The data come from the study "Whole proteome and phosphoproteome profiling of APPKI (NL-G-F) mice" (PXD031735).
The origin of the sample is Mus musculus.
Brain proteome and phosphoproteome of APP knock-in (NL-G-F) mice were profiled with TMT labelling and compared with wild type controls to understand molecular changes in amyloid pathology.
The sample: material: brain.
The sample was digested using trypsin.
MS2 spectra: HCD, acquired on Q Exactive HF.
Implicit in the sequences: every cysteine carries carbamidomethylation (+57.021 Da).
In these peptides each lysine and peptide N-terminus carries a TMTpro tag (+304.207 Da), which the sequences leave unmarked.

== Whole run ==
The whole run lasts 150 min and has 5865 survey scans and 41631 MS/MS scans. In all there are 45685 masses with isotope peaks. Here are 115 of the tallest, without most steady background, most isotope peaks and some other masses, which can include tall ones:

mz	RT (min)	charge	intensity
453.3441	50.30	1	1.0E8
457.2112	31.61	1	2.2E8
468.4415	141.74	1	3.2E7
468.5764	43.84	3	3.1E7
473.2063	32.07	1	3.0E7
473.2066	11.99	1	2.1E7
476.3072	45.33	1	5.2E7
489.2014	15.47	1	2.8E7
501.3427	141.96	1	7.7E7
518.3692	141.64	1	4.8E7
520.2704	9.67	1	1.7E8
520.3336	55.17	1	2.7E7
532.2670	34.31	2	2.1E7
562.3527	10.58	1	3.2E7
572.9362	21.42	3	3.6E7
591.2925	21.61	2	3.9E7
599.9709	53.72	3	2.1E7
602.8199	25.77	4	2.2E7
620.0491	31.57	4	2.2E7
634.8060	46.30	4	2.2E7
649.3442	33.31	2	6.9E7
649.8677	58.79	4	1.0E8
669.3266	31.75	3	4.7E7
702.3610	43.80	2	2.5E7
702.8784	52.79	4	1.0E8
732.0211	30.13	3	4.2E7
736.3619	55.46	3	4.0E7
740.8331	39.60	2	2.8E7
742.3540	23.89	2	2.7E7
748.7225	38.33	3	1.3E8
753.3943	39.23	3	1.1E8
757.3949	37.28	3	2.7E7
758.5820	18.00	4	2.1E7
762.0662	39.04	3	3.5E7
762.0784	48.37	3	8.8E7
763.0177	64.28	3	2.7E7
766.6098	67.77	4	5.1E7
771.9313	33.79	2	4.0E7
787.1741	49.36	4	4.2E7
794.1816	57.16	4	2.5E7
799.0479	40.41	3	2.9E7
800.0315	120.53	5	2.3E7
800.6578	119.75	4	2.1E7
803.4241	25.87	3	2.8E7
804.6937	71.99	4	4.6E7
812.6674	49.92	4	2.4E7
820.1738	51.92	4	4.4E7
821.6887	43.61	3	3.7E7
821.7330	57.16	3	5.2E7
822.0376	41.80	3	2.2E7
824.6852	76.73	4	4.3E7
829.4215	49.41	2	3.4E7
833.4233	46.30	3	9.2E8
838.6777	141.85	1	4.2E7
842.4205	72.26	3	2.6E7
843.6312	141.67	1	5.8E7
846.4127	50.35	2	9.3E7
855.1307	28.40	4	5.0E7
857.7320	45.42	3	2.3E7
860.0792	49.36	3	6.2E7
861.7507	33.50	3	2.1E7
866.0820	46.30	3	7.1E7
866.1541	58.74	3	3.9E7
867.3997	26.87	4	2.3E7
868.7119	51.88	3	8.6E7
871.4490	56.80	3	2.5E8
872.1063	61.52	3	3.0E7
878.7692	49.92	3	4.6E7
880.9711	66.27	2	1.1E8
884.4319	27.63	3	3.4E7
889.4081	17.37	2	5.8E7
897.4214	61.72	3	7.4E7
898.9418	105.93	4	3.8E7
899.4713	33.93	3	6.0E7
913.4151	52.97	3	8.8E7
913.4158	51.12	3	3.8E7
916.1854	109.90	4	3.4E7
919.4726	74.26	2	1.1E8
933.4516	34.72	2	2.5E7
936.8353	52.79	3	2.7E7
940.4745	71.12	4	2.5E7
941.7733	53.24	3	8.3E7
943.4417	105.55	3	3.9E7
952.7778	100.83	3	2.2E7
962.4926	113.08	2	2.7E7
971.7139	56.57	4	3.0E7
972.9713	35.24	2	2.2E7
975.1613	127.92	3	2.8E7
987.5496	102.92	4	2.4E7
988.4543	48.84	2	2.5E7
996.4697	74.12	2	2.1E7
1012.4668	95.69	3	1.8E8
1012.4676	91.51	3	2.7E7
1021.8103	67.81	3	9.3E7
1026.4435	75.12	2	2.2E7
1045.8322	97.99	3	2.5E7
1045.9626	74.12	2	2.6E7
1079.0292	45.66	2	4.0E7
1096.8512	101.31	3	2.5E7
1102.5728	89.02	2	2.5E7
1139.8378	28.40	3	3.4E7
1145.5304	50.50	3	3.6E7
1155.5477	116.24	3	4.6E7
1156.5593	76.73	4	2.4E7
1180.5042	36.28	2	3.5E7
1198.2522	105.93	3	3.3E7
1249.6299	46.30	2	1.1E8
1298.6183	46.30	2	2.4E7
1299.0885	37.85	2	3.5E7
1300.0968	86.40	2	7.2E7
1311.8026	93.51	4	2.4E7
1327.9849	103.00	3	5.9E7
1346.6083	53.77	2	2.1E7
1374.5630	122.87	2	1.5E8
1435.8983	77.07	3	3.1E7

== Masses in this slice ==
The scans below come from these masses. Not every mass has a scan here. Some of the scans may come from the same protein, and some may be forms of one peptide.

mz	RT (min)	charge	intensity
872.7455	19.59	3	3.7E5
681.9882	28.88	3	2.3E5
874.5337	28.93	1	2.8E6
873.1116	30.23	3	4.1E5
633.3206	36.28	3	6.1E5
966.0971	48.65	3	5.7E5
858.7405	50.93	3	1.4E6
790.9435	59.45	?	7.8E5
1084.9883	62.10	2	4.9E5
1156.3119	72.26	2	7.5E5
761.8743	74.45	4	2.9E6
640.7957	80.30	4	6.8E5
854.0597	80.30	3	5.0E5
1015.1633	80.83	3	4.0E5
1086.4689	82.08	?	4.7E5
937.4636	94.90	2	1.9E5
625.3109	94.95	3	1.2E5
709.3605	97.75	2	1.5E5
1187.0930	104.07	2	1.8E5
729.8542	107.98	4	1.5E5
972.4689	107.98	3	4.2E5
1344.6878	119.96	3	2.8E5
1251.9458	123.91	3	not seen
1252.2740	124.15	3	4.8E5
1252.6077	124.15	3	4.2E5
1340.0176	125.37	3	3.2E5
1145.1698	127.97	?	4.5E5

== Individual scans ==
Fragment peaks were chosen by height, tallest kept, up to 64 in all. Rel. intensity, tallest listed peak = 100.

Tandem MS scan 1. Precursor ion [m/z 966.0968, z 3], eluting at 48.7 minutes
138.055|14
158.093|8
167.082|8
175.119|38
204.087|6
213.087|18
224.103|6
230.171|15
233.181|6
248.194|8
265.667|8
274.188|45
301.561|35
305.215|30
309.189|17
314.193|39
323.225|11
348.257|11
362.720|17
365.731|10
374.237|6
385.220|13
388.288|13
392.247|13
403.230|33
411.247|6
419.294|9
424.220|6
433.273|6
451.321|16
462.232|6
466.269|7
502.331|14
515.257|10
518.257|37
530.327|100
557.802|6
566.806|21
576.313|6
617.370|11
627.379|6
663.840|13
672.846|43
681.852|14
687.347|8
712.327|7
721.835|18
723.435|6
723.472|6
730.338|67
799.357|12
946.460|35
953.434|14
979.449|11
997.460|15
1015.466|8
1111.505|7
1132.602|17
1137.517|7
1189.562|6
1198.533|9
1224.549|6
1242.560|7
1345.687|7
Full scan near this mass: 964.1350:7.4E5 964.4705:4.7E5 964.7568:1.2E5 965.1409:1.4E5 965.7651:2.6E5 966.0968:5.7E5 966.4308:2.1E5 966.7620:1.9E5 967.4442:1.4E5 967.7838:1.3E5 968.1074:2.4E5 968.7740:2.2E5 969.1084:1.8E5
Peaks accounted for:
| m/z | ion |
|---|---|
| 158.093 | y1-NH3 |
| 175.119 | y1 |
| 213.087 | int. PD |
| 274.188 | y2 |
| 305.215 | intact tag |
| 309.189 | b3-H3PO4^2+ |
| 365.731 | b4-H3PO4^2+ |
| 385.220 | y3-H2O |
| 392.247 | b1 |
| 403.230 | y3 |
| 466.269 | b6-H3PO4^2+ |
| 515.257 | b6^2+ |
| 518.257 | y4 |
| 566.806 | b8-H3PO4^2+ |
| 617.370 | b3-H3PO4 |
| 672.846 | b10-H3PO4^2+ |
| 687.347 | a3 |
| 712.327 | y6-H2O |
| 721.835 | b10^2+ |
| 730.338 | y6 |
| 799.357 | y7-H3PO4 |
| 997.460 | y9-H3PO4 |
| 1132.602 | b8-H3PO4 |
| 1242.560 | y12-H3PO4 |
Rank 1: SRS(+79.97)LSNSNPDISGTPTS(+79.97)PDDEVR at M+1
Confidence: fairly confident, 85%
Competing matches: S(+79.97)RSLSNSNPDISGTPTS(+79.97)PDDEVR at M+1 - doubtful, 5%
Protein: Dedicator of cytokinesis protein 7 (Dock7, Q8R1A4)

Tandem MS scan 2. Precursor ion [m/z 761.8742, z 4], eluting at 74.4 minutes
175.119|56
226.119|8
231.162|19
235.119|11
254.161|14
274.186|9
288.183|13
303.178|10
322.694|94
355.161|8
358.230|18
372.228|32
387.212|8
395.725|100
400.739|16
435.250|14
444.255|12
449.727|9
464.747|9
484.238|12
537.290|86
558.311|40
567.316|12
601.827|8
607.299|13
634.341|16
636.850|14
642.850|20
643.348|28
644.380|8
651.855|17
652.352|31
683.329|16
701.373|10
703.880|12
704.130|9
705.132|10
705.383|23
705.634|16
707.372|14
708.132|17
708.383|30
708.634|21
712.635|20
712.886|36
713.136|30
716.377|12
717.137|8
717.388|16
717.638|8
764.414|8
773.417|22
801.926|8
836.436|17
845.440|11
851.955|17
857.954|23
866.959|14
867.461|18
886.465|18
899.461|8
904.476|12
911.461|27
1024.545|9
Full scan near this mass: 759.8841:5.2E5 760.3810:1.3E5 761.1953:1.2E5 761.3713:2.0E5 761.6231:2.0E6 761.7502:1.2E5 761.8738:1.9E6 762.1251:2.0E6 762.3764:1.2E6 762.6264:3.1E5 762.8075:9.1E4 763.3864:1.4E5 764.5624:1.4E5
Peaks accounted for:
| m/z | ion |
|---|---|
| 175.119 | y1 |
| 231.162 | b1^2+ |
| 235.119 | int. PH |
| 254.161 | int. PR |
| 288.183 | b2^2+ |
| 303.178 | y2 |
| 322.694 | b3-H3PO4^2+ |
| 372.228 | b4-H3PO4^2+ |
| 387.212 | y6-NH3^2+ |
| 395.725 | y6^2+ |
| 400.739 | b5-H3PO4^2+ |
| 444.255 | b6-H3PO4^2+ |
| 449.727 | b5^2+ |
| 484.238 | b6-H2O^2+ |
| 537.290 | y4 |
| 558.311 | b8-H3PO4^2+ |
| 601.827 | b9-H3PO4^2+ |
| 607.299 | b8^2+ |
| 644.380 | b3-H3PO4 |
| 651.855 | y12-H3PO4^2+ |
| 652.352 | b10-H3PO4^2+ |
| 716.377 | y13-H3PO4^2+ |
| 773.417 | y6-NH3 |
| 801.926 | b13-H3PO4^2+ |
| 845.440 | b14-H3PO4^2+ |
| 866.959 | y16-H3PO4^2+ |
| 867.461 | y16-H3PO4^2+ M+1 |
Rank 1: RNS(+79.97)VGSLDSTIEGSVISS(+79.97)PRPHQR at M+1
Confidence: fairly confident, 90%
Competing matches: RNS(+79.97)VGSLDSTIEGSVIS(+79.97)SPRPHQR at M+1 - doubtful, 5%
Protein: IQ motif and SEC7 domain-containing protein 2 (Iqsec2, Q5DU25)

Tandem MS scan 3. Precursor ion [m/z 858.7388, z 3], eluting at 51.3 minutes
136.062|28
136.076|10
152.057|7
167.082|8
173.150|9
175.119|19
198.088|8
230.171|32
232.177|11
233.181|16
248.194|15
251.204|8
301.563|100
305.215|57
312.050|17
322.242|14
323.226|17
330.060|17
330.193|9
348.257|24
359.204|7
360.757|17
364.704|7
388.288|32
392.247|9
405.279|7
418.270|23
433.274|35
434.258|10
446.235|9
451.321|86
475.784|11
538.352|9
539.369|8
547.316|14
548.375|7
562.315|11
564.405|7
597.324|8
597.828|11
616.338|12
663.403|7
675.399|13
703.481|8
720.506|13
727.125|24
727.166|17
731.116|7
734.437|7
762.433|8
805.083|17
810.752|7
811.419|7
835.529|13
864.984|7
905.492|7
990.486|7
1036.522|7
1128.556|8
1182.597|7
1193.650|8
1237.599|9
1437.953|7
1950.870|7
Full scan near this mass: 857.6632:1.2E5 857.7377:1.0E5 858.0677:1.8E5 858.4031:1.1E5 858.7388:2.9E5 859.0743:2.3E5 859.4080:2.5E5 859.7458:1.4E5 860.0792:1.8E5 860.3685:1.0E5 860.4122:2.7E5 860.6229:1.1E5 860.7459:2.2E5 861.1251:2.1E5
Peaks accounted for:
| m/z | ion |
|---|---|
| 305.215 | intact tag |
| 405.279 | a1 |
| 418.270 | y5^2+ |
| 433.274 | b1 |
| 451.321 | y1 |
| 547.316 | b2 |
| 548.375 | y2 |
| 597.828 | y8^2+ |
| 835.529 | y5 |
Rank 1: QNAEIWS(+79.97)S(+79.97)TEETVSPK
Confidence: tentative, 45%
Competing matches: QNAEIWS(+79.97)ST(+79.97)EETVSPK - doubtful, 20%; QNAEIWSS(+79.97)T(+79.97)EETVSPK - doubtful, 15%
Protein: Sorbin and SH3 domain-containing protein 2 (Sorbs2, Q3UTJ2), if the peptide is right

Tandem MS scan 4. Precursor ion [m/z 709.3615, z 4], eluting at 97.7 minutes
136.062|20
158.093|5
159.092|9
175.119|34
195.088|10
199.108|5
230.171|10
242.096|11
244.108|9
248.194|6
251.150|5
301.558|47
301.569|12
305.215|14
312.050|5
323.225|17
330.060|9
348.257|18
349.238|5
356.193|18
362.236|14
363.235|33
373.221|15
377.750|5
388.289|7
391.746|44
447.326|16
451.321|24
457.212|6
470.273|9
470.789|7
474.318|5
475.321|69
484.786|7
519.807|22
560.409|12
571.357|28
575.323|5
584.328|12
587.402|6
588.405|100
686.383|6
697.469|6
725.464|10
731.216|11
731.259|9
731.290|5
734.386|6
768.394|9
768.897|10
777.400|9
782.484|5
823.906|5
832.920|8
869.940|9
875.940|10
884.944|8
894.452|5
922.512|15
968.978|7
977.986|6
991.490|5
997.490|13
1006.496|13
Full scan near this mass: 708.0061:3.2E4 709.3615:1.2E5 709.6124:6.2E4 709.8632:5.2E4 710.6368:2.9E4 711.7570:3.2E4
Peaks accounted for:
| m/z | ion |
|---|---|
| 158.093 | y1-NH3 |
| 159.092 | imm. W |
| 175.119 | y1 |
| 195.088 | int. HG |
| 199.108 | int. PT |
| 244.108 | int. GW |
| 251.150 | int. LH |
| 305.215 | intact tag |
| 356.193 | y3-NH3 |
| 362.236 | b1 |
| 363.235 | b4^2+ |
| 373.221 | y3 |
| 391.746 | b5^2+ |
| 447.326 | a2 |
| 470.273 | y8^2+ |
| 475.321 | b2 |
| 484.786 | b6^2+ |
| 519.807 | y9^2+ |
| 560.409 | a3 |
| 571.357 | y5 |
| 575.323 | y10-H2O^2+ |
| 584.328 | y10^2+ |
| 588.405 | b3 |
| 686.383 | y6 |
| 697.469 | a4 |
| 725.464 | b4 |
| 777.400 | y14-H3PO4^2+ |
| 782.484 | b5 |
| 884.944 | y16-H3PO4^2+ |
| 922.512 | y8-NH3 |
| 977.986 | y17-H3PO4^2+ |
| 1006.496 | y18-H3PO4^2+ |
Rank 1: GLLHGWSQSS(+79.97)TEEVPRDVVPTR
Confidence: doubtful, 35%
Competing matches: GLLHGWSQS(+79.97)STEEVPRDVVPTR - doubtful, 35%; GLLHGWSQSST(+79.97)EEVPRDVVPTR - doubtful, 20%; GLLHGWS(+79.97)QSSTEEVPRDVVPTR - doubtful, 10%
Protein: Sorbin and SH3 domain-containing protein 2 (Sorbs2, Q3UTJ2)

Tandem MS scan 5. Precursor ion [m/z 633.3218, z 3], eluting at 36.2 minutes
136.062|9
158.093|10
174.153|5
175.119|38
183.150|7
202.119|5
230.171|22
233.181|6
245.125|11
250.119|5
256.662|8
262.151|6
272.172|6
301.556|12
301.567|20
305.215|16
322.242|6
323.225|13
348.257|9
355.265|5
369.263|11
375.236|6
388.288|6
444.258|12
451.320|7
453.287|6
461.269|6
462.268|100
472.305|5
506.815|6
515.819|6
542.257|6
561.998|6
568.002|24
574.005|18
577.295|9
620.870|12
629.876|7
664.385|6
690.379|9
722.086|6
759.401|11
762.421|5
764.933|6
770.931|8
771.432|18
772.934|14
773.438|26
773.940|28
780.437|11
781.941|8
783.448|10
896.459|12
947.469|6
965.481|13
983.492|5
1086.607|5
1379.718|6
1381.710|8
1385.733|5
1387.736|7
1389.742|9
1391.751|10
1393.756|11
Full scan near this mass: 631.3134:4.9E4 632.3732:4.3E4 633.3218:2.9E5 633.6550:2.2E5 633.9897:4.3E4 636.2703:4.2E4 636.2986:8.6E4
Peaks accounted for:
| m/z | ion |
|---|---|
| 158.093 | y1-NH3 |
| 175.119 | y1 |
| 245.125 | y2-NH3 |
| 262.151 | y2 |
| 305.215 | intact tag |
| 369.263 | b1^2+ |
| 375.236 | y3 |
| 444.258 | y4-H2O |
| 462.268 | y4 |
| 472.305 | b3-H3PO4^2+ |
| 577.295 | y5 |
| 690.379 | y6 |
| 759.401 | y7-H3PO4 |
| 896.459 | y8-H3PO4 |
Rank 1: KS(+79.97)HS(+79.97)LDSLSR
Confidence: leaning, 80%
Competing matches: KS(+79.97)HSLDS(+79.97)LSR - doubtful, 15%
Protein: Coiled-coil domain-containing protein 177 (Ccdc177, Q3UHB8)

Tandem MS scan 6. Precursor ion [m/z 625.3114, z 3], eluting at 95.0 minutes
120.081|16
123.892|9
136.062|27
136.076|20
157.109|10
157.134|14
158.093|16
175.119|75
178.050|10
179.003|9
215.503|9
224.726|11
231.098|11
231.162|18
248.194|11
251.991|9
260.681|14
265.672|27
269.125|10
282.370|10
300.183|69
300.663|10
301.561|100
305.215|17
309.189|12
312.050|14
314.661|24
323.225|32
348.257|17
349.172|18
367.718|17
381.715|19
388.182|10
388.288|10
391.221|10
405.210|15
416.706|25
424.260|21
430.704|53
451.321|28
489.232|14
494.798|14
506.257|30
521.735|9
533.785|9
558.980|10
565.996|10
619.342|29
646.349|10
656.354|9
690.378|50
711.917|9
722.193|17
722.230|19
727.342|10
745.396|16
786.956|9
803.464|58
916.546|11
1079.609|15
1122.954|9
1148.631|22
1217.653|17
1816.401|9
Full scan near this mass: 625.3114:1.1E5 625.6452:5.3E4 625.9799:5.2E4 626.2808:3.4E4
Peaks accounted for:
| m/z | ion |
|---|---|
| 136.076 | imm. Y |
| 157.109 | y1-H2O |
| 158.093 | y1-NH3 |
| 175.119 | y1 |
| 231.162 | b1^2+ |
| 265.672 | b2-H3PO4^2+ |
| 305.215 | intact tag |
| 314.661 | b2^2+ |
| 349.172 | b3-H3PO4^2+ |
| 388.182 | y3-NH3 |
| 405.210 | y3 |
| 430.704 | b4-H3PO4^2+ |
| 489.232 | y4-NH3 |
| 506.257 | y4 |
| 619.342 | y5 |
| 690.378 | y6 |
| 803.464 | y7 |
| 916.546 | y8 |
| 1079.609 | y9 |
| 1148.631 | y10-H3PO4 |
Rank 1: RS(+79.97)S(+79.97)YLLAITTER
Confidence: fairly confident, 95%
Protein: Rho GTPase-activating protein 23 (Arhgap23, Q69ZH9)

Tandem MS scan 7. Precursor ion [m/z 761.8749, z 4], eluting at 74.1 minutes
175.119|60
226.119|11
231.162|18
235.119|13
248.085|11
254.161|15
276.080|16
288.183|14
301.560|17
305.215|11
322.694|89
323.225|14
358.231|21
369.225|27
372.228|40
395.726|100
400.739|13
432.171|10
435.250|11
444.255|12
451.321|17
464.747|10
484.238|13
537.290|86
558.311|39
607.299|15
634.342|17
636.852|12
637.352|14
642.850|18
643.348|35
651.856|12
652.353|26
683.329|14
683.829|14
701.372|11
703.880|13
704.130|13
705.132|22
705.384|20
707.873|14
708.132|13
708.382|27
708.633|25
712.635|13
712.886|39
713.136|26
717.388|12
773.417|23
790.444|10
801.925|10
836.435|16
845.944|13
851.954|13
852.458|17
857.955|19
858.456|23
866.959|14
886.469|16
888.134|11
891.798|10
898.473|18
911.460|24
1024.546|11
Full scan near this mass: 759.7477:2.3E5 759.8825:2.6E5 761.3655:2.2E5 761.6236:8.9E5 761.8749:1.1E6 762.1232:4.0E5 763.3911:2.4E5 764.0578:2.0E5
Peaks accounted for:
| m/z | ion |
|---|---|
| 175.119 | y1 |
| 231.162 | b1^2+ |
| 235.119 | int. PH |
| 254.161 | int. PR |
| 288.183 | b2^2+ |
| 305.215 | intact tag |
| 322.694 | b3-H3PO4^2+ |
| 372.228 | b4-H3PO4^2+ |
| 395.726 | y6^2+ |
| 400.739 | b5-H3PO4^2+ |
| 444.255 | b6-H3PO4^2+ |
| 484.238 | b6-H2O^2+ |
| 537.290 | y4 |
| 558.311 | b8-H3PO4^2+ |
| 607.299 | b8^2+ |
| 651.856 | y12-H3PO4^2+ |
| 652.353 | b10-H3PO4^2+ |
| 773.417 | y6-NH3 |
| 790.444 | y6 |
| 801.925 | b13-H3PO4^2+ |
| 866.959 | y16-H3PO4^2+ |
Rank 1: RNS(+79.97)VGSLDSTIEGSVISS(+79.97)PRPHQR at M+1
Confidence: fairly confident, 90%
Protein: IQ motif and SEC7 domain-containing protein 2 (Iqsec2, Q5DU25)

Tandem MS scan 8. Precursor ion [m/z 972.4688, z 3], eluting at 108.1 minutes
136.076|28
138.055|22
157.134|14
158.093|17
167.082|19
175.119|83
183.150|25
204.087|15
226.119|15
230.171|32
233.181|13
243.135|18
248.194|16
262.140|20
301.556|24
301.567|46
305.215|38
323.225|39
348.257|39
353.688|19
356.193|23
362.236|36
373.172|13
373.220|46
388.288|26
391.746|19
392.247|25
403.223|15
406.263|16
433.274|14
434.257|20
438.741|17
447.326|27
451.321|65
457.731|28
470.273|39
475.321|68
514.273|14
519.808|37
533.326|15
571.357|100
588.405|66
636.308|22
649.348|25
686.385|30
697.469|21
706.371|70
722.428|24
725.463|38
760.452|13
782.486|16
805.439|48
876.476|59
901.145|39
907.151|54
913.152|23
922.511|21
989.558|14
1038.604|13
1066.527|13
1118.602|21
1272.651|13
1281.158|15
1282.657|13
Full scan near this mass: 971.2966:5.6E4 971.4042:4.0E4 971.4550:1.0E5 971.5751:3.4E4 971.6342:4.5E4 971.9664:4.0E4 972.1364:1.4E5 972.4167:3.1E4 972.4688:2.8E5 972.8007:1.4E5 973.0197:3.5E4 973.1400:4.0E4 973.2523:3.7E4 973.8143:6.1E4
Peaks accounted for:
| m/z | ion |
|---|---|
| 158.093 | y1-NH3 |
| 175.119 | y1 |
| 305.215 | intact tag |
| 356.193 | y3-NH3 |
| 362.236 | b1 |
| 373.220 | y3 |
| 391.746 | b5^2+ |
| 392.247 | b5^2+ M+1 |
| 447.326 | a2 |
| 470.273 | y8^2+ |
| 475.321 | b2 |
| 519.808 | y9^2+ |
| 571.357 | y5 |
| 588.405 | b3 |
| 686.385 | y6 |
| 697.469 | a4 |
| 725.463 | b4 |
| 782.486 | b5 |
| 922.511 | y8-NH3 |
| 1038.604 | y9 |
Rank 1: GLLHGWS(+79.97)QSS(+79.97)TEEVPRDVVPTR at M+1
Confidence: doubtful, 25%
Competing matches: GLLHGWS(+79.97)QS(+79.97)STEEVPRDVVPTR at M+1 - doubtful, 25%; GLLHGWS(+79.97)QSST(+79.97)EEVPRDVVPTR at M+1 - doubtful, 20%; GLLHGWSQS(+79.97)S(+79.97)TEEVPRDVVPTR at M+1 - doubtful, 10%
Protein: Sorbin and SH3 domain-containing protein 2 (Sorbs2, Q3UTJ2), if the peptide is right

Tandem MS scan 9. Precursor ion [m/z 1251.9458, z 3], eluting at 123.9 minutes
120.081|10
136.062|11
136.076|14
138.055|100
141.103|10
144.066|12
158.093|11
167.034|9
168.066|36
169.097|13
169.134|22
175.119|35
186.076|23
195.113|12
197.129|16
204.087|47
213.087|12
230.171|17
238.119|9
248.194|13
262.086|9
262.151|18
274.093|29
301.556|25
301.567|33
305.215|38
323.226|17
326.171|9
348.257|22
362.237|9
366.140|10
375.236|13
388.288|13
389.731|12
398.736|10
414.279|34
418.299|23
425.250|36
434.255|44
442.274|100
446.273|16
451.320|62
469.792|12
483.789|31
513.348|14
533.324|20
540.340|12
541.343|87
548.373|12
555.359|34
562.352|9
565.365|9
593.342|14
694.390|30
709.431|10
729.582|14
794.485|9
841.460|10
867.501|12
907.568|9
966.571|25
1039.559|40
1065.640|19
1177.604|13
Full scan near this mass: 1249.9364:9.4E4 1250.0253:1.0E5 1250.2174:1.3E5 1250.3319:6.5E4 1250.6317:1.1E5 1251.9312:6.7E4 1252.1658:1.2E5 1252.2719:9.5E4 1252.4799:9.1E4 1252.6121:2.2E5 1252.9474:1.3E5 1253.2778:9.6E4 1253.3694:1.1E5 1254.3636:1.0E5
Peaks accounted for:
| m/z | ion |
|---|---|
| 120.081 | imm. F |
| 141.103 | int. PA-CO |
| 158.093 | y1-NH3 |
| 169.097 | int. PA |
| 169.134 | int. VP-CO |
| 175.119 | y1 |
| 197.129 | int. VP |
| 262.086 | int. M(+15.99)N |
| 262.151 | y2 |
| 305.215 | intact tag |
| 375.236 | y3 |
| 389.731 | b5-H2O^2+ |
| 398.736 | b5^2+ |
| 414.279 | a1 |
| 425.250 | b6-H2O^2+ |
| 434.255 | b6^2+ |
| 442.274 | b1 |
| 446.273 | y4 |
| 483.789 | b7^2+ |
| 513.348 | a2 |
| 533.324 | b8^2+ |
| 541.343 | b2 |
| 593.342 | y5 |
| 694.390 | y6 |
| 709.431 | b4 |
| 841.460 | y7 |
| 867.501 | b6 |
| 966.571 | b7 |
| 1039.559 | y9 |
| 1065.640 | b8 |
Rank 1: HVPASAVVSSAM(+15.99)NSAPVLGTS(+79.97)PSS(+79.97)PTFTFALSR
Confidence: doubtful, 15%
Competing matches: HVPASAVVSS(+79.97)AM(+15.99)NSAPVLGTSPSS(+79.97)PTFTFALSR - doubtful, 15%; HVPASAVVSSAM(+15.99)NS(+79.97)APVLGTSPSS(+79.97)PTFTFALSR - doubtful, 10%; HVPASAVVS(+79.97)SAM(+15.99)NSAPVLGTSPSS(+79.97)PTFTFALSR - doubtful, 10%
Protein: Rho GTPase-activating protein 23 (Arhgap23, Q69ZH9), if the peptide is right

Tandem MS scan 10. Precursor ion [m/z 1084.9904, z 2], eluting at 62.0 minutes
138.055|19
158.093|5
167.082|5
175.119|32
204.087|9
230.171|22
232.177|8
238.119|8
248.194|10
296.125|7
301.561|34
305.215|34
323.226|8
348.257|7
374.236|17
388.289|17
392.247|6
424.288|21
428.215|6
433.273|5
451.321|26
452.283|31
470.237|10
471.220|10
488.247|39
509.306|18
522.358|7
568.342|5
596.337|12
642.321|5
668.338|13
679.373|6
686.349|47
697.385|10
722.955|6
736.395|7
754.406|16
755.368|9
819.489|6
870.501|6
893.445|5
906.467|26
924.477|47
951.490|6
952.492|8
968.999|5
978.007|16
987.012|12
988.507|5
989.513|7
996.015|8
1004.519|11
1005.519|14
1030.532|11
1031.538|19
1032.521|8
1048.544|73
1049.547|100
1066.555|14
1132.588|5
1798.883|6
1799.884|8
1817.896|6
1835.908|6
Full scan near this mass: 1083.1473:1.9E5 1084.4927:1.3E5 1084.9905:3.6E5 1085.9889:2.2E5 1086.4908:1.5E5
Peaks accounted for:
| m/z | ion |
|---|---|
| 158.093 | y1-NH3 |
| 175.119 | y1 |
| 305.215 | intact tag |
| 424.288 | a1 |
| 452.283 | b1 |
| 470.237 | y4-H2O |
| 471.220 | y4-NH3 |
| 488.247 | y4 |
| 509.306 | b2 |
| 568.342 | a3 |
| 596.337 | b3 |
| 668.338 | y6-H2O |
| 679.373 | b4-H2O |
| 686.349 | y6 |
| 697.385 | b4 |
| 736.395 | b5-H2O |
| 754.406 | b5 |
| 755.368 | y7-H3PO4 |
| 924.477 | b7-H3PO4 |
| 951.490 | y9-H3PO4 |
| 952.492 | y9-H3PO4 M+1 |
| 1048.544 | y10-H3PO4 |
| 1049.547 | y10-H3PO4 M+1 |
Rank 1: FGSTGST(+79.97)PPVS(+79.97)PTPSER at M+1
Confidence: leaning, 80%
Competing matches: FGSTGS(+79.97)TPPVS(+79.97)PTPSER at M+1 - doubtful, 15%
Protein: Myocardin-related transcription factor A (Mrtfa, Q8K4J6)

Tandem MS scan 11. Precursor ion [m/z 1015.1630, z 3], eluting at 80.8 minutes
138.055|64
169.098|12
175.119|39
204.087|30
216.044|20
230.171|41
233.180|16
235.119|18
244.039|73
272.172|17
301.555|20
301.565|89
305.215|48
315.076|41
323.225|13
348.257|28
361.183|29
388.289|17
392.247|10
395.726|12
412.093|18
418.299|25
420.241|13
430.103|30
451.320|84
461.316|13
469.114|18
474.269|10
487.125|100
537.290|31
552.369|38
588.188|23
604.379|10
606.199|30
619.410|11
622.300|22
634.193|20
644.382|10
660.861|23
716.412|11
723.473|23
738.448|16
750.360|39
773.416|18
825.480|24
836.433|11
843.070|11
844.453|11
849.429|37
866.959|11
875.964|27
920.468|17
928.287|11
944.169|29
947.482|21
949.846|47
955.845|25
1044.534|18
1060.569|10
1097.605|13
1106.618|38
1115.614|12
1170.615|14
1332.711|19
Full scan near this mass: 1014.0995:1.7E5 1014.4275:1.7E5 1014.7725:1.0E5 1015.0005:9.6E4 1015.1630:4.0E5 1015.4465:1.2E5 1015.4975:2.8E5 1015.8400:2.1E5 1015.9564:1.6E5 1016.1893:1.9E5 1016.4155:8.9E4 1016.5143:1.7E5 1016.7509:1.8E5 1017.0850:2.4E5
Peaks accounted for:
| m/z | ion |
|---|---|
| 175.119 | y1 |
| 305.215 | intact tag |
| 395.726 | y6^2+ |
| 461.316 | b1 |
| 537.290 | y4 |
| 644.382 | b3-H3PO4 |
| 660.861 | y12^2+ |
| 773.416 | y6-NH3 |
| 866.959 | y16-H3PO4^2+ |
| 947.482 | y8-NH3 |
| 1060.569 | y9-NH3 |
| 1115.614 | b8-H3PO4 |
Rank 1: RNS(+79.97)VGSLDS(+79.97)TIEGSVISSPRPHQR
Confidence: doubtful, 30%
Competing matches: RNS(+79.97)VGSLDST(+79.97)IEGSVISSPRPHQR - doubtful, 25%; RNSVGS(+79.97)LDS(+79.97)TIEGSVISSPRPHQR - doubtful, 15%; RNSVGS(+79.97)LDST(+79.97)IEGSVISSPRPHQR - doubtful, 10%
Protein: IQ motif and SEC7 domain-containing protein 2 (Iqsec2, Q5DU25)

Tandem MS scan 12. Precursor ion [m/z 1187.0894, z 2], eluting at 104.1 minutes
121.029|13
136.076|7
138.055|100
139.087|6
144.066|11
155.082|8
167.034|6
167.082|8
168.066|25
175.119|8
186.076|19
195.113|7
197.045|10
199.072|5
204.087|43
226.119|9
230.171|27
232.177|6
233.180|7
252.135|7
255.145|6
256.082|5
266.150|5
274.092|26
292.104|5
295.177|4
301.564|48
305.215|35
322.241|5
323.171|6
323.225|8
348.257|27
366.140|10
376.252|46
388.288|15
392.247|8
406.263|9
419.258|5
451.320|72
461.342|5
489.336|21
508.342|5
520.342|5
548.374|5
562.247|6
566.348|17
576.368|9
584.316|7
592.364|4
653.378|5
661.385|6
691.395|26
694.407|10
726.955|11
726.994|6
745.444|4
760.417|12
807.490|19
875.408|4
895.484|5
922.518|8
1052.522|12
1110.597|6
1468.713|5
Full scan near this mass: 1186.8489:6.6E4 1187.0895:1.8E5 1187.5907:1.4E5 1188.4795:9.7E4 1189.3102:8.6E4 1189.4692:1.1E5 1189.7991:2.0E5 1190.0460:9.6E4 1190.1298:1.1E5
Peaks accounted for:
| m/z | ion |
|---|---|
| 136.076 | imm. Y |
| 305.215 | intact tag |
| 348.257 | a1 |
| 376.252 | b1 |
| 451.320 | y1 |
| 461.342 | a2 |
| 489.336 | b2 |
| 548.374 | a3 |
| 566.348 | y2 |
| 576.368 | b3 |
| 691.395 | b4 |
| 694.407 | y3 |
| 760.417 | b5-H3PO4 |
| 807.490 | y4 |
| 922.518 | y5 |
| 1052.522 | b7-H3PO4 |
| 1110.597 | y7 |
| 1468.713 | b11-H3PO4 |
Rank 1: ALSDS(+79.97)YELSTDLQDK
Confidence: confident, 99%
Protein: IQ motif and SEC7 domain-containing protein 2 (Iqsec2, Q5DU25)

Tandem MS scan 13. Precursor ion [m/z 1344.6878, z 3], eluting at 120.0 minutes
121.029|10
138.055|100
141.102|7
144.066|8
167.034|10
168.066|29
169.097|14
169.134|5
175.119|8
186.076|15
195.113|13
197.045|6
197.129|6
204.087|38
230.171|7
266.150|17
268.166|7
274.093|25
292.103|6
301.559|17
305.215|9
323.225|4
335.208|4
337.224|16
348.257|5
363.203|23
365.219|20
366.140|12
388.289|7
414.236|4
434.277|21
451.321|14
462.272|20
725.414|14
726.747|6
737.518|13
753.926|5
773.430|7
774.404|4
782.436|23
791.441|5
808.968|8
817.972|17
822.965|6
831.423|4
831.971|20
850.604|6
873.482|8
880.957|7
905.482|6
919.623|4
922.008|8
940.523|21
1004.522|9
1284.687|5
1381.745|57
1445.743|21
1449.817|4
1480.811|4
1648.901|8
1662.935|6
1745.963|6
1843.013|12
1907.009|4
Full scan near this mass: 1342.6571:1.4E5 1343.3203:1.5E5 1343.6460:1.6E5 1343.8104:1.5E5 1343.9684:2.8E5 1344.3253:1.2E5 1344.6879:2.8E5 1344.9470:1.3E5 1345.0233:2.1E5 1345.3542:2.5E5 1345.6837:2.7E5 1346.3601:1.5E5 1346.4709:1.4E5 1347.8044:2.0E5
Peaks accounted for:
| m/z | ion |
|---|---|
| 175.119 | y1 |
| 305.215 | intact tag |
| 737.518 | b1 |
| 774.404 | b9-H3PO4^2+ |
| 831.423 | b11-H3PO4^2+ |
| 850.604 | b2 |
| 873.482 | y18-CH4SO^2+ |
| 880.957 | b12-H3PO4^2+ |
| 905.482 | y18^2+ |
| 919.623 | b3-H3PO4 |
| 940.523 | y9-CH4SO |
| 1004.522 | y9 |
| 1284.687 | y13-CH4SO |
| 1381.745 | y14-CH4SO |
| 1445.743 | y14 |
| 1480.811 | y15-CH4SO |
| 1648.901 | y17-CH4SO |
| 1745.963 | y18-CH4SO |
| 1843.013 | y19-CH4SO |
| 1907.009 | y19 |
Rank 1: KLS(+79.97)TTGS(+79.97)SDGGVPVAPPPAVPSSGLPASVM(+15.99)TNIR
Confidence: doubtful, 20%
Competing matches: KLS(+79.97)TTGSS(+79.97)DGGVPVAPPPAVPSSGLPASVM(+15.99)TNIR - doubtful, 20%; KLS(+79.97)TT(+79.97)GSSDGGVPVAPPPAVPSSGLPASVM(+15.99)TNIR - doubtful, 10%; KLS(+79.97)T(+79.97)TGSSDGGVPVAPPPAVPSSGLPASVM(+15.99)TNIR - doubtful, 10%
Protein: TSC22 domain family protein 1 (Tsc22d1, P62500), if the peptide is right

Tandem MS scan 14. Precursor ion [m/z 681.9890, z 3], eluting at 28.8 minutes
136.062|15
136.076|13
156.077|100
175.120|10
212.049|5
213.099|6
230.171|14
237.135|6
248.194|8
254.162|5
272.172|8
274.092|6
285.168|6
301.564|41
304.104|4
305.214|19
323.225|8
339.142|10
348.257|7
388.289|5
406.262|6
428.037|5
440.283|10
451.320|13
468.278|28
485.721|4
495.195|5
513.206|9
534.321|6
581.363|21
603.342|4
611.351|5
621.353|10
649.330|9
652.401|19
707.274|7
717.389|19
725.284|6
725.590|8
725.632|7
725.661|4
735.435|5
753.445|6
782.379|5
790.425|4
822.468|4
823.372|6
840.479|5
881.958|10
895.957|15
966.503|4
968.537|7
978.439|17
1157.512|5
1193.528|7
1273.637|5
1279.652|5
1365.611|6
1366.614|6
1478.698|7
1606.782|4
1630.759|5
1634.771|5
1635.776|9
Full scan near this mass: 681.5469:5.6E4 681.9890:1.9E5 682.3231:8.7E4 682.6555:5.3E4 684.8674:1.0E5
Peaks accounted for:
| m/z | ion |
|---|---|
| 136.076 | imm. Y |
| 156.077 | y1 |
| 213.099 | y2 |
| 254.162 | int. PR |
| 305.214 | intact tag |
| 339.142 | y4-H3PO4 |
| 440.283 | a1 |
| 468.278 | b1 |
| 513.206 | y6-H3PO4 |
| 581.363 | b2 |
| 611.351 | b8^2+ |
| 649.330 | precursor-H3PO4^3+ |
| 652.401 | b3 |
| 717.389 | b10^2+ |
| 725.284 | y8-H3PO4 |
| 735.435 | b4-H2O |
| 753.445 | b4 |
| 822.468 | b5-H2O |
| 840.479 | b5 |
| 895.957 | b15-H3PO4^2+ |
| 968.537 | b6 |
| 978.439 | y10-H3PO4 |
| 1193.528 | y12-H3PO4 |
| 1365.611 | y14-H3PO4 |
| 1366.614 | y14-H3PO4 M+1 |
| 1478.698 | y15-H3PO4 |
Rank 1: YLATSQPRPDSSGS(+79.97)GH
Confidence: tentative, 45%
Competing matches: YLATSQPRPDSS(+79.97)GSGH - doubtful, 35%; YLATSQPRPDS(+79.97)SGSGH - doubtful, 15%
Protein: Protein tweety homolog 3 (Ttyh3, Q6P5F7)

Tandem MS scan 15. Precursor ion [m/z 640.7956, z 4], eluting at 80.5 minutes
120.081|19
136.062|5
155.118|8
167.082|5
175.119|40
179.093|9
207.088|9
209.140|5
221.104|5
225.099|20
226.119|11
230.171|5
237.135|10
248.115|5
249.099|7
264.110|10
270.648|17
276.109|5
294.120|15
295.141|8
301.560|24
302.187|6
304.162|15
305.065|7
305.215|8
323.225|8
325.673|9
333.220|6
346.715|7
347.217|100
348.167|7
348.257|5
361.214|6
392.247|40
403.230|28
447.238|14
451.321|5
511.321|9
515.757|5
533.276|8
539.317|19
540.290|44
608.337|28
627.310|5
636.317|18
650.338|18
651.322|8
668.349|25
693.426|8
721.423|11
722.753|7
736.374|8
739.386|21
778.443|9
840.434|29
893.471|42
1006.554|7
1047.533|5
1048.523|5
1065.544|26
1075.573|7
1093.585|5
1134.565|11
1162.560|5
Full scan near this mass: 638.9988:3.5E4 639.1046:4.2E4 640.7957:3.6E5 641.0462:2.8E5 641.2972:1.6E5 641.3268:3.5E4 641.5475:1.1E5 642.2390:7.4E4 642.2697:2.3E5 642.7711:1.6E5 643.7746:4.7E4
Peaks accounted for:
| m/z | ion |
|---|---|
| 120.081 | imm. F |
| 175.119 | y1 |
| 207.088 | int. SH-H2O |
| 209.140 | int. HV-CO |
| 225.099 | int. SH |
| 226.119 | int. PQ |
| 237.135 | int. HV |
| 270.648 | y4^2+ |
| 304.162 | y2 |
| 305.065 | int. HS(+79.97) |
| 305.215 | intact tag |
| 325.673 | y5-H2O^2+ |
| 392.247 | b1 |
| 403.230 | y3 |
| 511.321 | a2 |
| 533.276 | y9^2+ |
| 539.317 | b2 |
| 540.290 | y4 |
| 608.337 | b3-H3PO4 |
| 636.317 | y11-H3PO4^2+ |
| 650.338 | y5-H2O |
| 651.322 | y5-NH3 |
| 668.349 | y5 |
| 721.423 | b4-H3PO4 |
| 736.374 | y13-H3PO4^2+ |
| 739.386 | y6 |
| 778.443 | b5-H3PO4 |
| 840.434 | y7 |
| 893.471 | b6-H3PO4 |
| 1006.554 | b7-H3PO4 |
| 1047.533 | y9-H2O |
| 1048.523 | y9-NH3 |
| 1065.544 | y9 |
| 1093.585 | b8-H3PO4 |
| 1134.565 | y10-H3PO4 |
Rank 1: SFS(+79.97)LGDLSHS(+79.97)PQTAQHVER
Confidence: confident, 99%
Protein: Coiled-coil domain-containing protein 177 (Ccdc177, Q3UHB8)

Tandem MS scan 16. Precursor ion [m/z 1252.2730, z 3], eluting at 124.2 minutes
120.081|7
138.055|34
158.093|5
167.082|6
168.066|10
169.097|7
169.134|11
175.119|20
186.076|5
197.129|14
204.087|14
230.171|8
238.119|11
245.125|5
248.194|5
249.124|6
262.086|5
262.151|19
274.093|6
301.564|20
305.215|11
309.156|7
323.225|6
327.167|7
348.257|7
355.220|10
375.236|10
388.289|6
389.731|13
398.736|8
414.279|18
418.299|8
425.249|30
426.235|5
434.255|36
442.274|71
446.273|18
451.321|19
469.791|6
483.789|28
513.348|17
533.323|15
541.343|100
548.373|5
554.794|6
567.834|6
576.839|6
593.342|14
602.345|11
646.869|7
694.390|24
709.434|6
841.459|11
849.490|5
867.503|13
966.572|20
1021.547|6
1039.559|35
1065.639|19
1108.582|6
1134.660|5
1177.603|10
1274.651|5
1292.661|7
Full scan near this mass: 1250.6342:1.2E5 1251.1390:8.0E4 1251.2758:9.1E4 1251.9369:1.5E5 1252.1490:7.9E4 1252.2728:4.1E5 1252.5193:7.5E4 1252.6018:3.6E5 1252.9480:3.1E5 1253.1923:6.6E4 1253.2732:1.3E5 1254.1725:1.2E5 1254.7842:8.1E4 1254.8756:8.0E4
Peaks accounted for:
| m/z | ion |
|---|---|
| 120.081 | imm. F |
| 158.093 | y1-NH3 |
| 169.097 | int. PA |
| 169.134 | int. VP-CO |
| 175.119 | y1 |
| 197.129 | int. VP |
| 245.125 | y2-NH3 |
| 249.124 | int. TF |
| 262.086 | int. M(+15.99)N |
| 262.151 | y2 |
| 305.215 | intact tag |
| 327.167 | int. PASA |
| 355.220 | b4^2+ |
| 375.236 | y3 |
| 389.731 | b5-H2O^2+ |
| 398.736 | b5^2+ |
| 414.279 | a1 |
| 425.249 | b6-H2O^2+ |
| 426.235 | int. PASAV |
| 434.255 | b6^2+ |
| 442.274 | b1 |
| 446.273 | y4 |
| 483.789 | b7^2+ |
| 513.348 | a2 |
| 533.323 | b8^2+ |
| 541.343 | b2 |
| 554.794 | y10-H3PO4^2+ |
| 567.834 | b9-H3PO4^2+ |
| 593.342 | y5 |
| 646.869 | b11-H3PO4^2+ |
| 694.390 | y6 |
| 709.434 | b4 |
| 841.459 | y7 |
| 849.490 | b6-H2O |
| 867.503 | b6 |
| 966.572 | b7 |
| 1021.547 | y9-H2O |
| 1039.559 | y9 |
| 1065.639 | b8 |
| 1108.582 | y10-H3PO4 |
| 1134.660 | b9-H3PO4 |
| 1292.661 | y12-H3PO4 |
Rank 1: HVPASAVVS(+79.97)SAM(+15.99)NSAPVLGTSPSS(+79.97)PTFTFALSR at M+1
Confidence: tentative, 40%
Competing matches: HVPASAVVSS(+79.97)AM(+15.99)NSAPVLGTSPSS(+79.97)PTFTFALSR at M+1 - doubtful, 25%; HVPASAVVSSAM(+15.99)NSAPVLGTS(+79.97)PSS(+79.97)PTFTFALSR at M+1 - doubtful, 15%
Protein: Rho GTPase-activating protein 23 (Arhgap23, Q69ZH9)

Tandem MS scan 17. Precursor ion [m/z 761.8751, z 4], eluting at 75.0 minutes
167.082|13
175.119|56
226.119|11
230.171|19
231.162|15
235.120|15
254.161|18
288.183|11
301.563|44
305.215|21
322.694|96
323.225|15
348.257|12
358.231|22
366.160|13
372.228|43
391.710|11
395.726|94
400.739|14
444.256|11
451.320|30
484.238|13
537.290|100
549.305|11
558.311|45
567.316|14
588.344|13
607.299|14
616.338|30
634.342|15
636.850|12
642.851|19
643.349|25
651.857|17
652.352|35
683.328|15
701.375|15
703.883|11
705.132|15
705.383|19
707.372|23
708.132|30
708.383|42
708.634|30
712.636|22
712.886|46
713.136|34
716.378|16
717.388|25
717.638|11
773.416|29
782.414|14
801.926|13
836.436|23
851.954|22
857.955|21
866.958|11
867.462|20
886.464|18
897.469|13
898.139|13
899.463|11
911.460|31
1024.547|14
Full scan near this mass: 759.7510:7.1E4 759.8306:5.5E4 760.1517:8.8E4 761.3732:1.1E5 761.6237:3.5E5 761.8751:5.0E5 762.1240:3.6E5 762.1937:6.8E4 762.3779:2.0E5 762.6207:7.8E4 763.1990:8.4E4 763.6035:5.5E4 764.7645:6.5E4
Peaks accounted for:
| m/z | ion |
|---|---|
| 175.119 | y1 |
| 231.162 | b1^2+ |
| 235.120 | int. PH |
| 254.161 | int. PR |
| 288.183 | b2^2+ |
| 305.215 | intact tag |
| 322.694 | b3-H3PO4^2+ |
| 372.228 | b4-H3PO4^2+ |
| 395.726 | y6^2+ |
| 400.739 | b5-H3PO4^2+ |
| 444.256 | b6-H3PO4^2+ |
| 484.238 | b6-H2O^2+ |
| 537.290 | y4 |
| 558.311 | b8-H3PO4^2+ |
| 607.299 | b8^2+ |
| 651.857 | y12-H3PO4^2+ |
| 652.352 | b10-H3PO4^2+ |
| 716.378 | y13-H3PO4^2+ |
| 773.416 | y6-NH3 |
| 801.926 | b13-H3PO4^2+ |
| 866.958 | y16-H3PO4^2+ |
| 867.462 | y16-H3PO4^2+ M+1 |
Rank 1: RNS(+79.97)VGSLDSTIEGSVISS(+79.97)PRPHQR at M+1
Confidence: tentative, 45%
Protein: IQ motif and SEC7 domain-containing protein 2 (Iqsec2, Q5DU25), if the peptide is right

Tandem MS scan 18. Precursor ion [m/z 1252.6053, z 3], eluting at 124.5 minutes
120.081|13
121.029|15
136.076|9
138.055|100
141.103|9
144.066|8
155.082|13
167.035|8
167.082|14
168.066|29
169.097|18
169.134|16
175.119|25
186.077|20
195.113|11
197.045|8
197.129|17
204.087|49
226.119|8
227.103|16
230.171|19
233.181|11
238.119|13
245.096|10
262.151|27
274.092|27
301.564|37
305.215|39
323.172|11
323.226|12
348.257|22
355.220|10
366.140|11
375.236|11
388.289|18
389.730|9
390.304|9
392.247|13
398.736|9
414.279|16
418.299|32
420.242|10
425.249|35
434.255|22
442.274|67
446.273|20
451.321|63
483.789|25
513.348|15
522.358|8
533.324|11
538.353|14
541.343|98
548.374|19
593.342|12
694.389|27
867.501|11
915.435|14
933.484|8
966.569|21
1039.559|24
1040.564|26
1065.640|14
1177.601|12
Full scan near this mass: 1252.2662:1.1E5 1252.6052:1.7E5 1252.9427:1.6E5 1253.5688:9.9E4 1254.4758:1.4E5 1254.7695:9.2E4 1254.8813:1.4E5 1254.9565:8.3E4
Peaks accounted for:
| m/z | ion |
|---|---|
| 120.081 | imm. F |
| 175.119 | y1 |
| 262.151 | y2 |
| 305.215 | intact tag |
| 355.220 | b4^2+ |
| 375.236 | y3 |
| 389.730 | b5-H2O^2+ |
| 398.736 | b5^2+ |
| 414.279 | a1 |
| 425.249 | b6-H2O^2+ |
| 434.255 | b6^2+ |
| 442.274 | b1 |
| 446.273 | y4 |
| 483.789 | b7^2+ |
| 513.348 | a2 |
| 533.324 | b8^2+ |
| 541.343 | b2 |
| 593.342 | y5 |
| 694.389 | y6 |
| 867.501 | b6 |
| 966.569 | b7 |
| 1039.559 | y9 |
| 1040.564 | y9 M+1 |
| 1065.640 | b8 |
Rank 1: HVPASAVVSSAM(+15.99)NSAPVLGTS(+79.97)PSS(+79.97)PTFTFALSR at M+2
Confidence: doubtful, 10%
Competing matches: HVPASAVVSS(+79.97)AM(+15.99)NSAPVLGTSPSS(+79.97)PTFTFALSR at M+2 - doubtful, 10%; HVPASAVVSSAM(+15.99)NS(+79.97)APVLGTSPSS(+79.97)PTFTFALSR at M+2 - doubtful, 5%; HVPASAVVS(+79.97)SAM(+15.99)NSAPVLGTSPSS(+79.97)PTFTFALSR at M+2 - doubtful, 5%
Protein: Rho GTPase-activating protein 23 (Arhgap23, Q69ZH9), if the peptide is right

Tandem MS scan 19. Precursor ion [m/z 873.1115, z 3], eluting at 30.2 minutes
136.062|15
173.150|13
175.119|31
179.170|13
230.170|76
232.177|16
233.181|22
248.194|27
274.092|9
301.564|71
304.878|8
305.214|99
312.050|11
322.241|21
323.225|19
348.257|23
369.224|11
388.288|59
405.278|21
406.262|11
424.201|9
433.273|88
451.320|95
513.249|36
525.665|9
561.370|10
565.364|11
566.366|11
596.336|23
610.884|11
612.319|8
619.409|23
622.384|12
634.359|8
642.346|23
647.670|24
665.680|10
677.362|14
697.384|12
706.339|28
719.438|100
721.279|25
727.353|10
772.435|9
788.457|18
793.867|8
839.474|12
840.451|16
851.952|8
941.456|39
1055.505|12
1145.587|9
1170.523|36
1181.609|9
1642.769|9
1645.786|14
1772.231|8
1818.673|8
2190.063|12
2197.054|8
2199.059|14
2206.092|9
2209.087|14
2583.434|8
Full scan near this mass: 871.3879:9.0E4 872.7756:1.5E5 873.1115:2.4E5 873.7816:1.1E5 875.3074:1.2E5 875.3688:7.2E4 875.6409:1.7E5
Peaks accounted for:
| m/z | ion |
|---|---|
| 305.214 | intact tag |
| 405.278 | a1 |
| 433.273 | b1 |
| 451.320 | y1 |
| 565.364 | y2 |
| 566.366 | y2 M+1 |
| 596.336 | b2 |
| 610.884 | y6-H3PO4^2+ |
| 622.384 | y3 |
| 697.384 | b3 |
| 719.438 | y4 |
| 788.457 | y5-H3PO4 |
| 941.456 | b5 |
| 1055.505 | b6 |
| 1170.523 | b7 |
Rank 1: QYTEDNDQKS(+79.97)PGNK at M+1
Confidence: confident, 99%
Protein: GATOR2 complex protein MIOS (Mios, Q8VE19)

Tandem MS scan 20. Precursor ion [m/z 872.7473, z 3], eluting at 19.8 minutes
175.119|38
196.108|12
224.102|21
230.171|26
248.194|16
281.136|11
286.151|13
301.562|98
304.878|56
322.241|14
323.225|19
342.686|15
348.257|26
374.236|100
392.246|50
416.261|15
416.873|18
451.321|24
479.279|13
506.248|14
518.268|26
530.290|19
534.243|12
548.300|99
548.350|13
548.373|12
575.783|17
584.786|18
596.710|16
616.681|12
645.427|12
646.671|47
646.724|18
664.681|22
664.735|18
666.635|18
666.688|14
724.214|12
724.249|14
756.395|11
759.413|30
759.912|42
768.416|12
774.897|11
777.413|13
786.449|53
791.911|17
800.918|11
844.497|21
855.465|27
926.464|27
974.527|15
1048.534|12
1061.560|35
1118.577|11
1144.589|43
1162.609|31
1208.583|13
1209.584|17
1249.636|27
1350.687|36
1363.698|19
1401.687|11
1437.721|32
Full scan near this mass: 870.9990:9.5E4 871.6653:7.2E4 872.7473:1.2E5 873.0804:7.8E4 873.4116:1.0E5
Peaks accounted for:
| m/z | ion |
|---|---|
| 175.119 | y1 |
| 286.151 | y2-NH3 |
| 392.246 | b1 |
| 416.261 | y3 |
| 479.279 | b2 |
| 548.300 | b3-H3PO4 |
| 584.786 | b11-H3PO4^2+ |
| 786.449 | y7 |
| 855.465 | y8-H2O |
| 974.527 | y9 |
| 1061.560 | y10 |
| 1144.589 | y11-H2O |
| 1162.609 | y11 |
| 1249.636 | y12 |
| 1350.687 | y13 |
| 1437.721 | y14 |
Rank 1: SSS(+79.97)PGAGGGHSTSTSTSPATTLQR
Confidence: confident, 99%
Protein: IQ motif and SEC7 domain-containing protein 2 (Iqsec2, Q5DU25)

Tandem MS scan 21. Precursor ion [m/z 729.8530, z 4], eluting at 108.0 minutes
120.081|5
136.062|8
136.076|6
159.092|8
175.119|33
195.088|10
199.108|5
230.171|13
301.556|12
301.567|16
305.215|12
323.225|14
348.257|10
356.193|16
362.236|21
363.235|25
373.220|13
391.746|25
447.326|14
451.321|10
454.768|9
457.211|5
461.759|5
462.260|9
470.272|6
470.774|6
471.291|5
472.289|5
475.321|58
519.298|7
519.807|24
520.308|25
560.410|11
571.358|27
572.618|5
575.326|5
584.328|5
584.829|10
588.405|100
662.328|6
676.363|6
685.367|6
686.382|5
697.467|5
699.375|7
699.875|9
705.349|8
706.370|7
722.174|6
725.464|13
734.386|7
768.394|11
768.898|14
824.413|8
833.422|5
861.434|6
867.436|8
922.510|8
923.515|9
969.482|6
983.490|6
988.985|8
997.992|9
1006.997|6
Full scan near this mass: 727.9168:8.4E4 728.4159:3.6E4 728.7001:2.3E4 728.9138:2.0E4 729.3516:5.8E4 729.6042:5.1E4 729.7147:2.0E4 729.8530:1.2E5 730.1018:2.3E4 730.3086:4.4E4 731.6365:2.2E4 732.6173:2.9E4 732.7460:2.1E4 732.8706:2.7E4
Peaks accounted for:
| m/z | ion |
|---|---|
| 159.092 | imm. W |
| 175.119 | y1 |
| 195.088 | int. HG |
| 199.108 | int. PT |
| 305.215 | intact tag |
| 356.193 | y3-NH3 |
| 362.236 | b1 |
| 363.235 | b4^2+ |
| 373.220 | y3 |
| 391.746 | b5^2+ |
| 447.326 | a2 |
| 461.759 | y8-NH3^2+ |
| 462.260 | y8-NH3^2+ M+1 |
| 470.272 | y8^2+ |
| 470.774 | y8^2+ M+1 |
| 472.289 | y4 |
| 475.321 | b2 |
| 519.298 | b7-H3PO4^2+ |
| 519.807 | y9^2+ |
| 520.308 | y9^2+ M+1 |
| 560.410 | a3 |
| 571.358 | y5 |
| 575.326 | y10-H2O^2+ |
| 584.328 | y10^2+ |
| 584.829 | y10^2+ M+1 |
| 588.405 | b3 |
| 686.382 | y6 |
| 697.467 | a4 |
| 699.375 | y12^2+ |
| 699.875 | y12^2+ M+1 |
| 725.464 | b4 |
| 922.510 | y8-NH3 |
| 923.515 | y8-NH3 M+1 |
Rank 1: GLLHGWS(+79.97)QSS(+79.97)TEEVPRDVVPTR at M+2
Confidence: tentative, 55%
Competing matches: GLLHGWS(+79.97)QS(+79.97)STEEVPRDVVPTR at M+2 - doubtful, 30%; GLLHGWSQS(+79.97)S(+79.97)TEEVPRDVVPTR at M+2 - doubtful, 10%
Protein: Sorbin and SH3 domain-containing protein 2 (Sorbs2, Q3UTJ2)

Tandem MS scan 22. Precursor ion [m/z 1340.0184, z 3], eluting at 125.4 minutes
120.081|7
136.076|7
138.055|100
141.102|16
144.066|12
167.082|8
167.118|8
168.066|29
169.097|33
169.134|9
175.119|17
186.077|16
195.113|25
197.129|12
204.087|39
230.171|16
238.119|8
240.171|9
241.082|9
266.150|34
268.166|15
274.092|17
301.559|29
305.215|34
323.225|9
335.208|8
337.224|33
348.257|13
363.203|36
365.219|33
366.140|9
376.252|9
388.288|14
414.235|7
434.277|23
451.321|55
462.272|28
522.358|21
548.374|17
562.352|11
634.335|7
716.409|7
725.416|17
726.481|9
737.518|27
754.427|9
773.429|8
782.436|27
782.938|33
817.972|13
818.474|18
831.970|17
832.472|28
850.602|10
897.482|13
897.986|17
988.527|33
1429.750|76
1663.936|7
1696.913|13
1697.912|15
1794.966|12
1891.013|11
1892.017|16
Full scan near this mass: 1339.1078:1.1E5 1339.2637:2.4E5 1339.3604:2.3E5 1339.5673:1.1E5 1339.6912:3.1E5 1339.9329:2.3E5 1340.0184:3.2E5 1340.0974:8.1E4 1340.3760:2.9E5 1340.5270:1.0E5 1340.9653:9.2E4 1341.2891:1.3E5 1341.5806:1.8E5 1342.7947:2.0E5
Peaks accounted for:
| m/z | ion |
|---|---|
| 175.119 | y1 |
| 305.215 | intact tag |
| 634.335 | y5 |
| 737.518 | b1 |
| 850.602 | b2 |
| 897.482 | y18^2+ |
| 897.986 | y18^2+ M+1 |
| 988.527 | y9 |
| 1429.750 | y14 |
| 1696.913 | y17 |
| 1697.912 | y17 M+1 |
| 1891.013 | y19 |
| 1892.017 | y19 M+1 |
Rank 1: KLS(+79.97)TTGSS(+79.97)DGGVPVAPPPAVPSSGLPASVMTNIR at M+2
Confidence: doubtful, 15%
Competing matches: KLS(+79.97)TTGS(+79.97)SDGGVPVAPPPAVPSSGLPASVMTNIR at M+2 - doubtful, 10%; KLSTTGS(+79.97)S(+79.97)DGGVPVAPPPAVPSSGLPASVMTNIR at M+2 - doubtful, 10%; KLST(+79.97)TGSS(+79.97)DGGVPVAPPPAVPSSGLPASVMTNIR at M+2 - doubtful, 10%
Protein: TSC22 domain family protein 1 (Tsc22d1, P62500), if the peptide is right

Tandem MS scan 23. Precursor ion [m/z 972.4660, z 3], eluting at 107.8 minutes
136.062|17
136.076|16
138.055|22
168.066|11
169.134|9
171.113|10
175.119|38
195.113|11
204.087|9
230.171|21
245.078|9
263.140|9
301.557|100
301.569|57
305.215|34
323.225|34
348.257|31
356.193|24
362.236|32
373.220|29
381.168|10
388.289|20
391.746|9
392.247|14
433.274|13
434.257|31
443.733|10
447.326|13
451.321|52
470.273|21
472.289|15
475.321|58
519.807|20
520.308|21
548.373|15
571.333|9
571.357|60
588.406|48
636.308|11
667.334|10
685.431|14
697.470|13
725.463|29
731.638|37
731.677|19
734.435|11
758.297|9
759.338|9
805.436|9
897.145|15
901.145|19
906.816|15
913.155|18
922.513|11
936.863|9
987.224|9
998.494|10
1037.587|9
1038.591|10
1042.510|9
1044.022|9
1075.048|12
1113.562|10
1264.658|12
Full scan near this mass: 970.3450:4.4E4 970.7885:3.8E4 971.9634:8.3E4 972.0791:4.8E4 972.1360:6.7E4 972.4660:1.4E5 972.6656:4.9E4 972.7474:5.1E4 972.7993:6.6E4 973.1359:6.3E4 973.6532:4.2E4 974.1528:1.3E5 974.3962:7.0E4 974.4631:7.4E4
Peaks accounted for:
| m/z | ion |
|---|---|
| 175.119 | y1 |
| 305.215 | intact tag |
| 356.193 | y3-NH3 |
| 362.236 | b1 |
| 373.220 | y3 |
| 381.168 | int. HGW |
| 391.746 | b5^2+ |
| 392.247 | b5^2+ M+1 |
| 447.326 | a2 |
| 470.273 | y8^2+ |
| 472.289 | y4 |
| 475.321 | b2 |
| 519.807 | y9^2+ |
| 520.308 | y9^2+ M+1 |
| 571.357 | y5 |
| 588.406 | b3 |
| 697.470 | a4 |
| 725.463 | b4 |
| 922.513 | y8-NH3 |
| 1037.587 | b7-H3PO4 |
| 1038.591 | b7-H3PO4 M+1 |
Rank 1: GLLHGWS(+79.97)QSS(+79.97)TEEVPRDVVPTR at M+1
Confidence: doubtful, 30%
Competing matches: GLLHGWS(+79.97)QS(+79.97)STEEVPRDVVPTR at M+1 - doubtful, 25%; GLLHGWS(+79.97)QSST(+79.97)EEVPRDVVPTR at M+1 - doubtful, 15%; GLLHGWSQS(+79.97)S(+79.97)TEEVPRDVVPTR at M+1 - doubtful, 15%
Protein: Sorbin and SH3 domain-containing protein 2 (Sorbs2, Q3UTJ2)

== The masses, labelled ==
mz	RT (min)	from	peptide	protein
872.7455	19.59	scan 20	SSS(+79.97)PGAGGGHSTSTSTSPATTLQR	Iqsec2
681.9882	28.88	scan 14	YLATSQPRPDSSGS(+79.97)GH (site uncertain)	Ttyh3
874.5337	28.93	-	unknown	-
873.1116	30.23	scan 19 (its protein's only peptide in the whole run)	QYTEDNDQKS(+79.97)PGNK at M+1	Mios (rests on one peptide)
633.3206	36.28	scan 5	KS(+79.97)HS(+79.97)LDSLSR (site uncertain)	Ccdc177
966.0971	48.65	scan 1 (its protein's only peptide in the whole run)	SRS(+79.97)LSNSNPDISGTPTS(+79.97)PDDEVR at M+1 (site uncertain)	Dock7 (rests on one peptide)
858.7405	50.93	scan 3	QNAEIWS(+79.97)S(+79.97)TEETVSPK (only a guess)	Sorbs2, if the peptide is right
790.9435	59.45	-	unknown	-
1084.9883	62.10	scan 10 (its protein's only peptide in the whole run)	FGSTGST(+79.97)PPVS(+79.97)PTPSER at M+1 (site uncertain)	Mrtfa (rests on one peptide)
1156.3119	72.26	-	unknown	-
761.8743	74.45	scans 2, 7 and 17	RNS(+79.97)VGSLDSTIEGSVISS(+79.97)PRPHQR at M+1 (site uncertain)	Iqsec2
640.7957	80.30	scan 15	SFS(+79.97)LGDLSHS(+79.97)PQTAQHVER	Ccdc177
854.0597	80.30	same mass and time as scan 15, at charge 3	SFS(+79.97)LGDLSHS(+79.97)PQTAQHVER	Ccdc177
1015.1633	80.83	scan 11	RNS(+79.97)VGSLDS(+79.97)TIEGSVISSPRPHQR (site uncertain)	Iqsec2
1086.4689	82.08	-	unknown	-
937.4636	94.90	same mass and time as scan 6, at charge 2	RS(+79.97)S(+79.97)YLLAITTER	Arhgap23
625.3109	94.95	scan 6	RS(+79.97)S(+79.97)YLLAITTER	Arhgap23
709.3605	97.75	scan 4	GLLHGWSQSS(+79.97)TEEVPRDVVPTR (site uncertain)	Sorbs2
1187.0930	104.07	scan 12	ALSDS(+79.97)YELSTDLQDK	Iqsec2
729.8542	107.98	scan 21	GLLHGWS(+79.97)QSS(+79.97)TEEVPRDVVPTR at M+2 (site uncertain)	Sorbs2
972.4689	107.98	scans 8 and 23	GLLHGWS(+79.97)QSS(+79.97)TEEVPRDVVPTR at M+1 (site uncertain)	Sorbs2
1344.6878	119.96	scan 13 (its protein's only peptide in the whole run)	KLS(+79.97)TTGS(+79.97)SDGGVPVAPPPAVPSSGLPASVM(+15.99)TNIR (only a guess)	Tsc22d1, if the peptide is right (rests on one peptide)
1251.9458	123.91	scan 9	HVPASAVVSSAM(+15.99)NSAPVLGTS(+79.97)PSS(+79.97)PTFTFALSR (only a guess)	Arhgap23, if the peptide is right
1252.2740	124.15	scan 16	HVPASAVVS(+79.97)SAM(+15.99)NSAPVLGTSPSS(+79.97)PTFTFALSR at M+1 (site uncertain)	Arhgap23
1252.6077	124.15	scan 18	HVPASAVVSSAM(+15.99)NSAPVLGTS(+79.97)PSS(+79.97)PTFTFALSR at M+2 (only a guess)	Arhgap23, if the peptide is right
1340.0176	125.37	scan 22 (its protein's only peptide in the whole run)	KLS(+79.97)TTGSS(+79.97)DGGVPVAPPPAVPSSGLPASVMTNIR at M+2 (only a guess)	Tsc22d1, if the peptide is right (rests on one peptide)
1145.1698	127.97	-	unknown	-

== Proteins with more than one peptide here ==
- Scans 2, 7, 11, 12 and 20: 3 peptides of IQ motif and SEC7 domain-containing protein 2 (Iqsec2, Q5DU25). These scans cover residues 212-235, 308-322 and 1146-1169 of its 1478 residues. Scan 17 may belong here too.
- Scans 5 and 15: 2 peptides of Coiled-coil domain-containing protein 177 (Ccdc177, Q3UHB8). These scans cover residues 228-237 and 301-319 of its 706 residues.
- Scans 6 and 16: 2 peptides of Rho GTPase-activating protein 23 (Arhgap23, Q69ZH9). These scans cover residues 559-591 and 605-616 of its 1483 residues. Scans 9 and 18 may belong here too.